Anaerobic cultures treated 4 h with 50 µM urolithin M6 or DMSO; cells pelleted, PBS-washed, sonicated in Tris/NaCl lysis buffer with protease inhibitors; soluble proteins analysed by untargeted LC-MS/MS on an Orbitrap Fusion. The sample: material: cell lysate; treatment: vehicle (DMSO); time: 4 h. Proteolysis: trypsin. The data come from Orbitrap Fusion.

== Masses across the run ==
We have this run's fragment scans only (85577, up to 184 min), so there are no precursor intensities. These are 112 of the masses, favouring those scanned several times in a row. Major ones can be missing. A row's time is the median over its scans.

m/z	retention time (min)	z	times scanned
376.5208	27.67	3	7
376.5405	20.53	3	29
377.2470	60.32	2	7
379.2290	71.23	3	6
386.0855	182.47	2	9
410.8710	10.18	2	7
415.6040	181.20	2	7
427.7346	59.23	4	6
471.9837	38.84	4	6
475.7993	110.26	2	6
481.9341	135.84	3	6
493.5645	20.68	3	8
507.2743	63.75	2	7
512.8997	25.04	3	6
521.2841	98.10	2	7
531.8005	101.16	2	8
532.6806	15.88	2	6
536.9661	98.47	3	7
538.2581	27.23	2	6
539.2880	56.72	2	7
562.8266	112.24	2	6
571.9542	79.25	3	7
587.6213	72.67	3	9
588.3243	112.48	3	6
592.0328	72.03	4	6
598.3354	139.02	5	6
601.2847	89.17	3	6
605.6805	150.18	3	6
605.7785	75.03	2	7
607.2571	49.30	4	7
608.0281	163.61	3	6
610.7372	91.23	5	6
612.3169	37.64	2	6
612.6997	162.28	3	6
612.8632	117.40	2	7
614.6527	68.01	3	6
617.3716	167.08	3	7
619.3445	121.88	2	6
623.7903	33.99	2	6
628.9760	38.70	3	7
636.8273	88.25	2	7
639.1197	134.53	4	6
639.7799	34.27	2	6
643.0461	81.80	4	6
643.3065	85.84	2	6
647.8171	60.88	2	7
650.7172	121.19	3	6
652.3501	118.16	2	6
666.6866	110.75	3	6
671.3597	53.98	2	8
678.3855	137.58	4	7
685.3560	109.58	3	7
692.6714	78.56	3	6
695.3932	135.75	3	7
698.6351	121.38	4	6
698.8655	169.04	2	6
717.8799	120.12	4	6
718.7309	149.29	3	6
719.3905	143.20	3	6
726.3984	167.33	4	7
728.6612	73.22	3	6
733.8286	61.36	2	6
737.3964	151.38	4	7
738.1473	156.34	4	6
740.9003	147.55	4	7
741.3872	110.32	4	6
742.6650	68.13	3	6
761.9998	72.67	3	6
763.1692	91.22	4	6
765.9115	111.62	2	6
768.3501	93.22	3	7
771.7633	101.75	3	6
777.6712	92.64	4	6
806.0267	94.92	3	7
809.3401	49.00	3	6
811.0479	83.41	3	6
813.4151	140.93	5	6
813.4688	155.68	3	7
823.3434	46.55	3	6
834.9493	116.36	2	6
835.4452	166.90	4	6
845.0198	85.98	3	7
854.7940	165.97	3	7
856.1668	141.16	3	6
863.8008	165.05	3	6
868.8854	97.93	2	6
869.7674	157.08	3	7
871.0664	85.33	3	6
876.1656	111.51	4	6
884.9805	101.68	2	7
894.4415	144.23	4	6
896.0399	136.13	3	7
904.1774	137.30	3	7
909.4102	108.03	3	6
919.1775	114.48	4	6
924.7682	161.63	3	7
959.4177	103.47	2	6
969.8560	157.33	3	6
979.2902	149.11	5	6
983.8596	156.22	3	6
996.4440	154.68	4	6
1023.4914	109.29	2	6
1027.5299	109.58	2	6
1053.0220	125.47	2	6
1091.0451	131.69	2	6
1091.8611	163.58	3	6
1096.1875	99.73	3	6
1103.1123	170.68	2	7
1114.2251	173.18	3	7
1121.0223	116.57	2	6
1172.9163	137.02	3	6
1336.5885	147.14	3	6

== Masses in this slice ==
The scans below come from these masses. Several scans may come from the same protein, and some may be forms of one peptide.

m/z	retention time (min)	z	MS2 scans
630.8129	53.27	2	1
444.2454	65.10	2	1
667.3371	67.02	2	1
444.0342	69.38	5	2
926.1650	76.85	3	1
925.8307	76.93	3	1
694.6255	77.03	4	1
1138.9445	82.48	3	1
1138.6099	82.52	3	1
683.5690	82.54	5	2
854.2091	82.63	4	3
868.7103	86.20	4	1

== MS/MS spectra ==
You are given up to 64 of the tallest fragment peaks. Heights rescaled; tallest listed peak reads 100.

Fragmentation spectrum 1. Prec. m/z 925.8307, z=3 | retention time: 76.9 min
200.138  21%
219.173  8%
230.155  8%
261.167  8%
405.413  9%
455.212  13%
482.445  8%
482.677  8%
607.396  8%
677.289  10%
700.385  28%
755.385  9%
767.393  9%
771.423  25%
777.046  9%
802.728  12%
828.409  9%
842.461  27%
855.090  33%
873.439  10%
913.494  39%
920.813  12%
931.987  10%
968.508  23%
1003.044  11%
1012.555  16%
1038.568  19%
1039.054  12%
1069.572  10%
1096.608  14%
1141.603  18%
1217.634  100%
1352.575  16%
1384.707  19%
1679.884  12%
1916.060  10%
Top candidate: AAAKPAEETVKPVVNEEVAAAPVEEVK
Reliability: probable, 90%
Protein: DUF6465 family protein (WMQ36_26650, A0ABV1DDV7, Enterocloster hominis)
Annotation: 1217.634: y23^2 | 913.494: y9 | 700.385: y6 | 842.461: y8 | 771.423: y7 | 968.508: b10 | 200.138: internal-AK | 1038.568: b21^2 | 1384.707: y13 | 1141.603: y11 | 1012.555: y10 | 1096.608: b11 | 455.212: internal-PVEE | 1679.884: y16 | 1003.044: b20^2 | 931.987: b18^2

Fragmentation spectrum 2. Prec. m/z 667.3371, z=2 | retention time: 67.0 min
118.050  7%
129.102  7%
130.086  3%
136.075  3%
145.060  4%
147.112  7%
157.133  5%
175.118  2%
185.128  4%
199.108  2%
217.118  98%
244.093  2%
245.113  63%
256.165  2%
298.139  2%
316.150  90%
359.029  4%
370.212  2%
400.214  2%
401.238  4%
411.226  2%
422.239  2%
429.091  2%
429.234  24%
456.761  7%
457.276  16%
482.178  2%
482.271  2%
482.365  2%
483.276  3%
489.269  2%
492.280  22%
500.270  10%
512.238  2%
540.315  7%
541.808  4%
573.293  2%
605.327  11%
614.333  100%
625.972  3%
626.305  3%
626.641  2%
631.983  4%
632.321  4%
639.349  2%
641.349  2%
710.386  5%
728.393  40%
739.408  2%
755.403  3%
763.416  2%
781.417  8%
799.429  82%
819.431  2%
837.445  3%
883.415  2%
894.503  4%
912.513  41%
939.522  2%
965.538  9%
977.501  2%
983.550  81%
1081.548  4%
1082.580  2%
Top candidate: unknown

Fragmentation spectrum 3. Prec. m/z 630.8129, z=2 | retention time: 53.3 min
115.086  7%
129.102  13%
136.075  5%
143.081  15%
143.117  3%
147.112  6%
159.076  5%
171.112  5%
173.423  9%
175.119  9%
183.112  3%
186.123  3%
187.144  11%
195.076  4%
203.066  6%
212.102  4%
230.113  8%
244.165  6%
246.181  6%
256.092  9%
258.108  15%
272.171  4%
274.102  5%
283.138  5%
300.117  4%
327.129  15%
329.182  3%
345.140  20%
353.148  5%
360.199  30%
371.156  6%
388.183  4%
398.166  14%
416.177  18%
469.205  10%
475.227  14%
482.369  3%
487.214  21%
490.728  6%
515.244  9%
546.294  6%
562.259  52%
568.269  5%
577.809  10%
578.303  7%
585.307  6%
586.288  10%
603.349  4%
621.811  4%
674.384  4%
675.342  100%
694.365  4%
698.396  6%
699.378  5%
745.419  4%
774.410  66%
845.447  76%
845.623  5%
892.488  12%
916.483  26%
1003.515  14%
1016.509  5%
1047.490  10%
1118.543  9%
Top candidate: AADSAAVLSDGQR
Reliability: secure, 99%
Protein: Uncharacterized protein (GPL26_00940, A0AA41FAC4, Enterocloster citroniae)
Annotation: 675.342: y6 | 845.447: y8 | 774.410: y7 | 562.259: y5 | 360.199: y3 | 916.483: y9 | 487.214: b6 | 345.140: b4 | 416.177: b5 | 327.129: b4-H2O | 258.108: b3 | 143.081: b2 | 1003.515: y10 | 475.227: y4 | 398.166: b5-H2O | 469.205: b6-H2O | 586.288: b7 | 1118.543: y11 | 175.119: y1 | 256.092: internal-ADS-H2O | 230.113: a3 | 115.086: a2 | 203.066: internal-DS | 159.076: internal-SA | 171.112: internal-AV | 274.102: internal-ADS | 568.269: b7-H2O | 388.183: a5 | 621.811: parent-H2O^2 | 143.117: internal-AV-CO | 329.182: internal-SAAV

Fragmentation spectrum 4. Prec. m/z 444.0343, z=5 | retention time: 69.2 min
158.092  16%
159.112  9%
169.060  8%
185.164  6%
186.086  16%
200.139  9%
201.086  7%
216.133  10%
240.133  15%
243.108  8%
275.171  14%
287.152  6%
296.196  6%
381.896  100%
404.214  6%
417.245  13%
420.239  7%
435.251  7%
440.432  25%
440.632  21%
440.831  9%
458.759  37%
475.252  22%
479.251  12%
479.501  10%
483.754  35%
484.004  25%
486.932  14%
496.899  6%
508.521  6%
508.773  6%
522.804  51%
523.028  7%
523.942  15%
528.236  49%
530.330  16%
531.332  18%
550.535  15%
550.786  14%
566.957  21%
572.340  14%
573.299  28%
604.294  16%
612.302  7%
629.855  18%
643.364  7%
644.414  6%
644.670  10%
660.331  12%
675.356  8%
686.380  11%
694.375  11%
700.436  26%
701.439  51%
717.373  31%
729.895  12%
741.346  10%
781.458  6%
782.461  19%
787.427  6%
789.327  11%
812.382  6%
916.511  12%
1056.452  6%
Top candidate: no peptide assigned

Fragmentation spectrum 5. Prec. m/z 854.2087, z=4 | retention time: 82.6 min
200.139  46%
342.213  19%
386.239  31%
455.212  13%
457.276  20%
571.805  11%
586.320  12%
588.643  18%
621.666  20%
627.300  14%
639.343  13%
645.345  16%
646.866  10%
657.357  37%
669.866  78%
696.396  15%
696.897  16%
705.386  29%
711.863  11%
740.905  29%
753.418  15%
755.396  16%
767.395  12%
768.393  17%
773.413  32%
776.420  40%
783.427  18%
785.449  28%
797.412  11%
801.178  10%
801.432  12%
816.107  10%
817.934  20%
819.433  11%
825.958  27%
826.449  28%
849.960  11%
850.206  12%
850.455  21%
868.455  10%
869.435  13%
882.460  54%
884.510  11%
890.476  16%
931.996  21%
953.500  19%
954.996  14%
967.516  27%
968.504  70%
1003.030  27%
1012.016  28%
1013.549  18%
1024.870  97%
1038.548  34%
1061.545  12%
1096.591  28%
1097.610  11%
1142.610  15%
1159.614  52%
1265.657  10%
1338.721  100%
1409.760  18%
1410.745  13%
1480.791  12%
Against scan 1, this peptide measures about 638.34 Da heavier. The peaks in common include scan 1's b10, b11, b18^2, b20^2 and b21^2. Shifted by that mass: scan 1's y6 to 1338.721 (y13 here), y7 to 1409.760 (y14 here), y8 to 1480.791 (y15 here).
Top candidate: AAAKPAEETVKPVVNEEVAAAPVEEVKAEAPAAK
Reliability: secure, 99%
Protein: DUF6465 family protein (WMQ36_26650, A0ABV1DDV7, Enterocloster hominis)
Annotation: 1338.721: y13 | 1024.870: y30^3 | 669.866: y13^2 | 968.504: b10 | 882.460: b17^2 | 1159.614: y23^2 | 200.139: y2-H2O | 776.420: y16^2 | 657.357: y7 | 1038.548: b21^2 | 773.413: y23^3 | 386.239: y4 | 740.905: y15^2 | 705.386: y14^2 | 785.449: y8 | 1096.591: b11 | 1012.016: y20^2 | 825.958: y17^2 | 967.516: b19^2 | 1003.030: b20^2 | 931.996: b18^2 | 850.455: parent-NH3^4 13C2 | 457.276: y5 | 621.666: b18^3 | 817.934: b16^2 | 342.213: b4 | 588.643: b17^3 | 1013.549: y10 | 1409.760: y14 | 768.393: b8 | 696.897: b14^2 13C | 645.345: b19^3 | 890.476: y18^2 | 1142.610: y11 | 696.396: b14^2 | 753.418: b15^2 | 954.996: y19^2 | 627.300: internal-PAEETV | 869.435: b9 | 639.343: b7 | 455.212: internal-PVEE | 1061.545: y21^2 | 1480.791: y15 | 850.206: parent-NH3^4 13C | 586.320: y6 | 884.510: y9 | 849.960: parent-NH3^4 | 571.805: y11^2 | 646.866: b13^2 | 1265.657: b25^2 | 816.107: y24^3

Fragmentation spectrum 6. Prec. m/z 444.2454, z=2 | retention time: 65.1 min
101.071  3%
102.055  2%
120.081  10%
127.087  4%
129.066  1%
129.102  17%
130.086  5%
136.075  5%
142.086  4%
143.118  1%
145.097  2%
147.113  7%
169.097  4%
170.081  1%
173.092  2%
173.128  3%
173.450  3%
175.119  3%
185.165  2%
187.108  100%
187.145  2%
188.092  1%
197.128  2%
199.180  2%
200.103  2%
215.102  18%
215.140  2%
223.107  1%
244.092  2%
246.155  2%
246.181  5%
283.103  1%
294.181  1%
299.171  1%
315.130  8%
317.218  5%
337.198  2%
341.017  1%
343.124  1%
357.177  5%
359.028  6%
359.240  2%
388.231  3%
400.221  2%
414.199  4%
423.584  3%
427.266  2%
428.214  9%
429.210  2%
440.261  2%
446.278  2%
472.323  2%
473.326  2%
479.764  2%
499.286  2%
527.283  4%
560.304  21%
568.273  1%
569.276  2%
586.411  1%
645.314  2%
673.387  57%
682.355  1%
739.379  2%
Top candidate: DVLDQAVK
Reliability: secure, 98%
Protein: DUF6465 family protein (WMQ36_26650, A0ABV1DDV7, Enterocloster hominis)
Annotation: 187.108: a2 | 673.387: y6 | 560.304: y5 | 215.102: b2 | 129.102: y1-H2O | 428.214: internal-LDQA | 315.130: internal-DQA | 147.113: y1 | 357.177: internal-LDQ | 130.086: y1-NH3 | 246.181: y2 | 317.218: y3 | 414.199: internal-DQAV | 101.071: imm. Q | 427.266: y4-H2O | 244.092: internal-DQ | 337.198: y6^2 | 200.103: internal-QA | 299.171: internal-QAV

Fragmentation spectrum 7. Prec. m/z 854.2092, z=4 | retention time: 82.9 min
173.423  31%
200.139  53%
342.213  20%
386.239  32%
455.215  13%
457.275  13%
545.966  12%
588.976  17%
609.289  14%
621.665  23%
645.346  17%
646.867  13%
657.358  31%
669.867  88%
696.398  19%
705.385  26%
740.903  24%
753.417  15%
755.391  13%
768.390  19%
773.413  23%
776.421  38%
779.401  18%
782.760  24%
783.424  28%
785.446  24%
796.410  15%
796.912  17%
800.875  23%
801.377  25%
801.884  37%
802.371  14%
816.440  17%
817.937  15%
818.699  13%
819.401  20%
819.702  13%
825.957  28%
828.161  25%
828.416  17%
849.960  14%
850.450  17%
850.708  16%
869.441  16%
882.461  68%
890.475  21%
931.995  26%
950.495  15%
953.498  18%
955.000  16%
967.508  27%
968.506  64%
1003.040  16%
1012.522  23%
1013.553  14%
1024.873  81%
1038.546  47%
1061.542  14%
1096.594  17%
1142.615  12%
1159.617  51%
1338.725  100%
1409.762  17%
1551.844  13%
Same precursor as scan 5 and at about the same time. The peaks in common include scan 5's y16^2, y17^2, y18^2, y19^2, y21^2, y23^2, y23^3 and y30^3.
Top candidate: AAAKPAEETVKPVVNEEVAAAPVEEVKAEAPAAK
Reliability: secure, 99%
Protein: DUF6465 family protein (WMQ36_26650, A0ABV1DDV7, Enterocloster hominis)
Annotation: 1338.725: y13 | 669.867: y13^2 | 1024.873: y30^3 | 882.461: b17^2 | 968.506: b10 | 200.139: y2-H2O | 1159.617: y23^2 | 1038.546: b21^2 | 776.421: y16^2 | 386.239: y4 | 657.358: y7 | 825.957: y17^2 | 967.508: b19^2 | 931.995: b18^2 | 705.385: y14^2 | 785.446: y8 | 740.903: y15^2 | 773.413: y23^3 | 621.665: b18^3 | 890.475: y18^2 | 342.213: b4 | 768.390: b8 | 696.398: b14^2 | 1409.762: y14 | 645.346: b19^3 | 1096.594: b11 | 869.441: b9 | 1003.040: b20^2 | 955.000: y19^2 | 817.937: b16^2 | 950.495: b10-H2O | 753.417: b15^2 | 1013.553: y10 | 849.960: parent-NH3^4 | 1061.542: y21^2 | 457.275: y5 | 455.215: internal-PVEE | 1551.844: y16 | 646.867: b13^2 | 1142.615: y11

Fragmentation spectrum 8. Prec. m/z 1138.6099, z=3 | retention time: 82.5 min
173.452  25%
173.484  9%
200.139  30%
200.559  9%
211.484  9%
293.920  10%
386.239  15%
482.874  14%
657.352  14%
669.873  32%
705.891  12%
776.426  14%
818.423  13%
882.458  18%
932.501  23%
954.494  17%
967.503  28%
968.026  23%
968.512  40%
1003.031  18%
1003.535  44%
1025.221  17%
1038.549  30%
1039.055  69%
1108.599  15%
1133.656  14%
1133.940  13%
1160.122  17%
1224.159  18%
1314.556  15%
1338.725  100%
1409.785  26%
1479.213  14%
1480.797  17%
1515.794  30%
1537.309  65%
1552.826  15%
Same neutral mass as scan 7, at another charge and at about the same time. Shared peaks include that scan's b20^2, b21^2, y4, y7, y13, y13^2, y14 and y16^2.
Top candidate: AAAKPAEETVKPVVNEEVAAAPVEEVKAEAPAAK
Reliability: uncertain, 60%
Other candidates: other [uncertain, 40%]
Protein: DUF6465 family protein (WMQ36_26650, A0ABV1DDV7, Enterocloster hominis), if the peptide is right
Annotation: 1338.725: y13 | 1039.055: b21^2 13C | 968.512: b10 | 669.873: y13^2 | 200.139: y2-H2O | 1038.549: b21^2 | 967.503: b19^2 | 1409.785: y14 | 882.458: b17^2 | 1003.031: b20^2 | 1480.797: y15 | 386.239: y4 | 776.426: y16^2 | 657.352: y7

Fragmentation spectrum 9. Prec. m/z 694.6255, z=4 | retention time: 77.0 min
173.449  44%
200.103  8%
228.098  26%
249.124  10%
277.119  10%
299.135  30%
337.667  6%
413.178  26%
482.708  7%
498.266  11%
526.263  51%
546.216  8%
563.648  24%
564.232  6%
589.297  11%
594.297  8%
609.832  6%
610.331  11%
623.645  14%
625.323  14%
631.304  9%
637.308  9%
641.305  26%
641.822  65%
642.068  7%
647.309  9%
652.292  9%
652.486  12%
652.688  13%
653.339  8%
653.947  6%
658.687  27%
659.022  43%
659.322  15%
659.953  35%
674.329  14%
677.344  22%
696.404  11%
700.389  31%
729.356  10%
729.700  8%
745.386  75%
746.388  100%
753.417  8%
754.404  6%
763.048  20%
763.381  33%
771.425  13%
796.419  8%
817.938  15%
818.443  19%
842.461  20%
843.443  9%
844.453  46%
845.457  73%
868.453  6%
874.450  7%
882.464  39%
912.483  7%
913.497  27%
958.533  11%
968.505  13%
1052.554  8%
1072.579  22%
The same neutral mass as scan 1, in a different charge state and at about the same time. Shared peaks include that scan's b10, y6, y7, y8 and y9.
Top candidate: AAAKPAEETVKPVVNEEVAAAPVEEVK
Reliability: probable, 90%
Protein: DUF6465 family protein (WMQ36_26650, A0ABV1DDV7, Enterocloster hominis)
Annotation: 882.464: b17^2 | 700.389: y6 | 913.497: y9 | 842.461: y8 | 818.443: b16^2 13C | 817.938: b16^2 | 771.425: y7 | 968.505: b10 | 696.404: b14^2 | 753.417: b15^2 | 754.404: y7-NH3

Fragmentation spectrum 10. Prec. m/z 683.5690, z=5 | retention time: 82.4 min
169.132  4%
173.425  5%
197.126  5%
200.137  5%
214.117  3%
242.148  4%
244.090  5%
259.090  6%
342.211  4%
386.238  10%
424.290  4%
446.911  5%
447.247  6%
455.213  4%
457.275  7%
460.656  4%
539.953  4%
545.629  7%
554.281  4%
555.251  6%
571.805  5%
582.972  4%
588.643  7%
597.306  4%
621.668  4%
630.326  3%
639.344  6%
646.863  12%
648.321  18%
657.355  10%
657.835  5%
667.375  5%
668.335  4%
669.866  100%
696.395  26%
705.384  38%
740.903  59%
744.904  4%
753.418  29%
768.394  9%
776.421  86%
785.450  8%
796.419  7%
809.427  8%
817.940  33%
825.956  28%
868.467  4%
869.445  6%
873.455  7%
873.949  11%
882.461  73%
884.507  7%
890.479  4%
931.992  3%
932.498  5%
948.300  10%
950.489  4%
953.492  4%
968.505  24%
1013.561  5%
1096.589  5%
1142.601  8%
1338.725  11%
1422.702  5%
The same neutral mass as scan 7, in a different charge state. Shared peaks include that scan's y11, y13, y13^2, y14^2, y15^2, y16^2, y17^2 and y18^2.
Top candidate: AAAKPAEETVKPVVNEEVAAAPVEEVKAEAPAAK
Reliability: secure, 99%
Protein: DUF6465 family protein (WMQ36_26650, A0ABV1DDV7, Enterocloster hominis)
Annotation: 669.866: y13^2 | 776.421: y16^2 | 882.461: b17^2 | 740.903: y15^2 | 705.384: y14^2 | 817.940: b16^2 | 753.418: b15^2 | 825.956: y17^2 | 696.395: b14^2 | 968.505: b10 | 646.863: b13^2 | 1338.725: y13 | 873.949: b17-NH3^2 | 386.238: y4 | 657.355: y7 | 768.394: b8 | 1142.601: y11 | 809.427: b16-NH3^2 | 785.450: y8 | 873.455: b17-H2O^2 | 545.629: b16^3 | 457.275: y5 | 588.643: b17^3 | 639.344: b7 | 447.247: y13^3 13C | 259.090: internal-EE | 932.498: b18^2 13C | 200.137: y2-H2O | 446.911: y13^3 | 197.126: internal-PV | 571.805: y11^2 | 1013.561: y10 | 244.090: internal-NE | 1096.589: b11 | 890.479: y18^2 | 744.904: b15-NH3^2 | 455.213: internal-PVEE | 554.281: internal-PVEEV | 424.290: internal-VKPV | 169.132: internal-PV-CO | 342.211: b4 | 242.148: internal-VAA | 621.668: b18^3 | 950.489: b10-H2O | 214.117: b3 | 931.992: b18^2

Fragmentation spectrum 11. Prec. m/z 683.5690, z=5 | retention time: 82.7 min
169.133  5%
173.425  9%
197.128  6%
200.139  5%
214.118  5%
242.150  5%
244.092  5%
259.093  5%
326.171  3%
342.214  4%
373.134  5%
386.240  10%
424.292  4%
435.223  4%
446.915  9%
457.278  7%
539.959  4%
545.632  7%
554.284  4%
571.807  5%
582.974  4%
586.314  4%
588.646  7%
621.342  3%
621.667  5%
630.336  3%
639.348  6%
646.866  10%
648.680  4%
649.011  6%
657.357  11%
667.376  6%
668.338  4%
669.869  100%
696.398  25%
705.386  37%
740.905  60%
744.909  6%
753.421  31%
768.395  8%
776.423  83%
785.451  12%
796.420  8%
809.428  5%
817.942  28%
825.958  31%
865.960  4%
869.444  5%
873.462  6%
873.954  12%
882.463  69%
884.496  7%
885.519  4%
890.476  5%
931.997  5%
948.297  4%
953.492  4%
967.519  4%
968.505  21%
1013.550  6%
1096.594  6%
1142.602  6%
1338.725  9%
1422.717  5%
The same precursor as scan 10 and at about the same time. Shared peaks include that scan's y13, y13^2, y13^3, y14^2, y15^2, y16^2, y17^2 and y18^2.
Top candidate: AAAKPAEETVKPVVNEEVAAAPVEEVKAEAPAAK
Reliability: secure, 99%
Protein: DUF6465 family protein (WMQ36_26650, A0ABV1DDV7, Enterocloster hominis)
Annotation: 669.869: y13^2 | 776.423: y16^2 | 882.463: b17^2 | 740.905: y15^2 | 705.386: y14^2 | 825.958: y17^2 | 753.421: b15^2 | 817.942: b16^2 | 696.398: b14^2 | 968.505: b10 | 785.451: y8 | 873.954: b17-NH3^2 | 657.357: y7 | 386.240: y4 | 646.866: b13^2 | 1338.725: y13 | 446.915: y13^3 | 768.395: b8 | 588.646: b17^3 | 457.278: y5 | 545.632: b16^3 | 1142.602: y11 | 1096.594: b11 | 744.909: b15-NH3^2 | 873.462: b17-H2O^2 | 639.348: b7 | 197.128: internal-PV | 373.134: internal-NEE | 869.444: b9 | 890.476: y18^2 | 259.093: internal-EE | 809.428: b16-NH3^2 | 571.807: y11^2 | 621.667: b18^3 | 169.133: internal-PV-CO | 931.997: b18^2 | 200.139: y2-H2O | 214.118: b3 | 242.150: internal-VAA | 244.092: internal-NE | 424.292: internal-VKPV | 554.284: internal-PVEEV | 967.519: b19^2 | 342.214: b4 | 435.223: b9^2 | 621.342: y12^2 | 326.171: internal-PVE

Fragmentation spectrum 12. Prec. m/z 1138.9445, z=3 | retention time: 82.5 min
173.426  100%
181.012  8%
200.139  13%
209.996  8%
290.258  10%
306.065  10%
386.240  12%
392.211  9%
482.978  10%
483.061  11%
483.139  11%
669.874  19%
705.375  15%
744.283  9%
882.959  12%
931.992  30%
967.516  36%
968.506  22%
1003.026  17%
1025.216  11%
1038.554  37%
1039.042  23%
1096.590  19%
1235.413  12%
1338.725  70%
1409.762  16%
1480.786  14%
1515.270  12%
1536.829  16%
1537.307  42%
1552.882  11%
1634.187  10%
Top candidate: AAAKPAEETVKPVVNEEVAAAPVEEVKAEAPAAK with an M+1 precursor
Reliability: uncertain, 60%
Other candidates: other [uncertain, 40%]
Protein: DUF6465 family protein (WMQ36_26650, A0ABV1DDV7, Enterocloster hominis), if the peptide is right
Annotation: 1338.725: y13 | 1038.554: b21^2 | 967.516: b19^2 | 931.992: b18^2 | 968.506: b10 | 669.874: y13^2 | 1096.590: b11 | 1003.026: b20^2 | 1536.829: y30^2 | 1409.762: y14 | 705.375: y14^2 | 1480.786: y15 | 200.139: y2-H2O | 386.240: y4

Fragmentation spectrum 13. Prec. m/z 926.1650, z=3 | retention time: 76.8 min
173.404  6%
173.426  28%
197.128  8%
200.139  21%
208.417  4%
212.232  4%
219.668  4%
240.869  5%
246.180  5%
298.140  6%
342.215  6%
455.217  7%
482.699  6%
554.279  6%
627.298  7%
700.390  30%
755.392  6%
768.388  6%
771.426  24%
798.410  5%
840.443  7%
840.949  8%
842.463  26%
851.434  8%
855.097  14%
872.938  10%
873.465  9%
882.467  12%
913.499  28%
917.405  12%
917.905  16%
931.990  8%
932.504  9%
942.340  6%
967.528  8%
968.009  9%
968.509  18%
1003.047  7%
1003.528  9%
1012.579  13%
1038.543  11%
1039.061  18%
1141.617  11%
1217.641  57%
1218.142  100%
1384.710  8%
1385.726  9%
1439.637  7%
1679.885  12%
Top candidate: AAAKPAEETVKPVVNEEVAAAPVEEVK with an M+1 precursor
Reliability: probable, 90%
Protein: DUF6465 family protein (WMQ36_26650, A0ABV1DDV7, Enterocloster hominis)
Annotation: 1218.142: y23^2 13C | 1217.641: y23^2 | 700.390: y6 | 913.499: y9 | 842.463: y8 | 771.426: y7 | 200.139: internal-AK | 968.509: b10 | 1012.579: y10 | 882.467: b17^2 | 1679.885: y16 | 1141.617: y11 | 1038.543: b21^2 | 873.465: b17-H2O^2 | 967.528: b19^2 | 1384.710: y13 | 851.434: b9-H2O | 931.990: b18^2 | 197.128: internal-PV | 840.949: y16^2 13C | 627.298: internal-PAEETV | 455.217: internal-PVEE | 840.443: y16^2 | 1003.047: b20^2 | 342.215: b4 | 298.140: internal-PAE | 554.279: internal-PVEEV | 768.388: b8 | 246.180: y2

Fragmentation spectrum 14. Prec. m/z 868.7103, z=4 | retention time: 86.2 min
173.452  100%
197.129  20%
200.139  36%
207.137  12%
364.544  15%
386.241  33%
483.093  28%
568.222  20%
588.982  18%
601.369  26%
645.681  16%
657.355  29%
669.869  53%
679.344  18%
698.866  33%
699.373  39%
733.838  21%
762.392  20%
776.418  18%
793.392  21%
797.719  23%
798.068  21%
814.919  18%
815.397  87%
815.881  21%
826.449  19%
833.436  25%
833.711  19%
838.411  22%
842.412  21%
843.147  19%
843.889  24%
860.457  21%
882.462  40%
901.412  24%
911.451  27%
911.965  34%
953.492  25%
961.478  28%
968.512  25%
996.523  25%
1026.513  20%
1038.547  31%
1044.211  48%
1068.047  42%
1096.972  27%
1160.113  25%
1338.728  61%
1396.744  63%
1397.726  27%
Top candidate: AAAK[Carboxymethyl]PAEETVKPVVNEEVAAAPVEEVKAEAPAAK
Reliability: outside chance, 25%
Other candidates: AAAKPAEETVK[Carboxymethyl]PVVNEEVAAAPVEEVKAEAPAAK [outside chance, 5%]; other [favoured, 70%]
Protein: DUF6465 family protein (WMQ36_26650, A0ABV1DDV7, Enterocloster hominis), if the peptide is right
Annotation under the best match: 1338.728: y13 | 669.869: y13^2 | 200.139: y2-H2O | 386.241: y4 | 657.355: y7 | 911.451: b17^2 | 996.523: b19^2 | 1026.513: b10 | 776.418: y16^2 | 679.344: b7-H2O

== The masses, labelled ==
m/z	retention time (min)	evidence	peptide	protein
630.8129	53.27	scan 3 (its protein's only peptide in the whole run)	AADSAAVLSDGQR	Uncharacterized protein (A0AA41FAC4) (rests on one peptide)
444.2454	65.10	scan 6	DVLDQAVK	DUF6465 family protein (A0ABV1DDV7)
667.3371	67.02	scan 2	no label	-
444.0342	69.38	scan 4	no label	-
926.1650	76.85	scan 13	AAAKPAEETVKPVVNEEVAAAPVEEVK with an M+1 precursor	DUF6465 family protein (A0ABV1DDV7)
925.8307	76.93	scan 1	AAAKPAEETVKPVVNEEVAAAPVEEVK	DUF6465 family protein (A0ABV1DDV7)
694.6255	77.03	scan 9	AAAKPAEETVKPVVNEEVAAAPVEEVK	DUF6465 family protein (A0ABV1DDV7)
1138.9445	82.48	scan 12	AAAKPAEETVKPVVNEEVAAAPVEEVKAEAPAAK with an M+1 precursor (uncertain)	DUF6465 family protein (A0ABV1DDV7), if the peptide is right
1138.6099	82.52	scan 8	AAAKPAEETVKPVVNEEVAAAPVEEVKAEAPAAK (uncertain)	DUF6465 family protein (A0ABV1DDV7), if the peptide is right
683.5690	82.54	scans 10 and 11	AAAKPAEETVKPVVNEEVAAAPVEEVKAEAPAAK	DUF6465 family protein (A0ABV1DDV7)
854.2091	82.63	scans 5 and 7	AAAKPAEETVKPVVNEEVAAAPVEEVKAEAPAAK	DUF6465 family protein (A0ABV1DDV7)
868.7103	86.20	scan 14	AAAK[Carboxymethyl]PAEETVKPVVNEEVAAAPVEEVKAEAPAAK (only a guess)	DUF6465 family protein (A0ABV1DDV7), if the peptide is right

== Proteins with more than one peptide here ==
- Scans 1, 5, 6, 7, 9, 10, 11 and 13: 3 peptides of DUF6465 family protein (WMQ36_26650, A0ABV1DDV7, Enterocloster hominis). These scans cover residues 10-43 and 133-140 of its 181 residues. Scans 8, 12 and 14 may belong here too.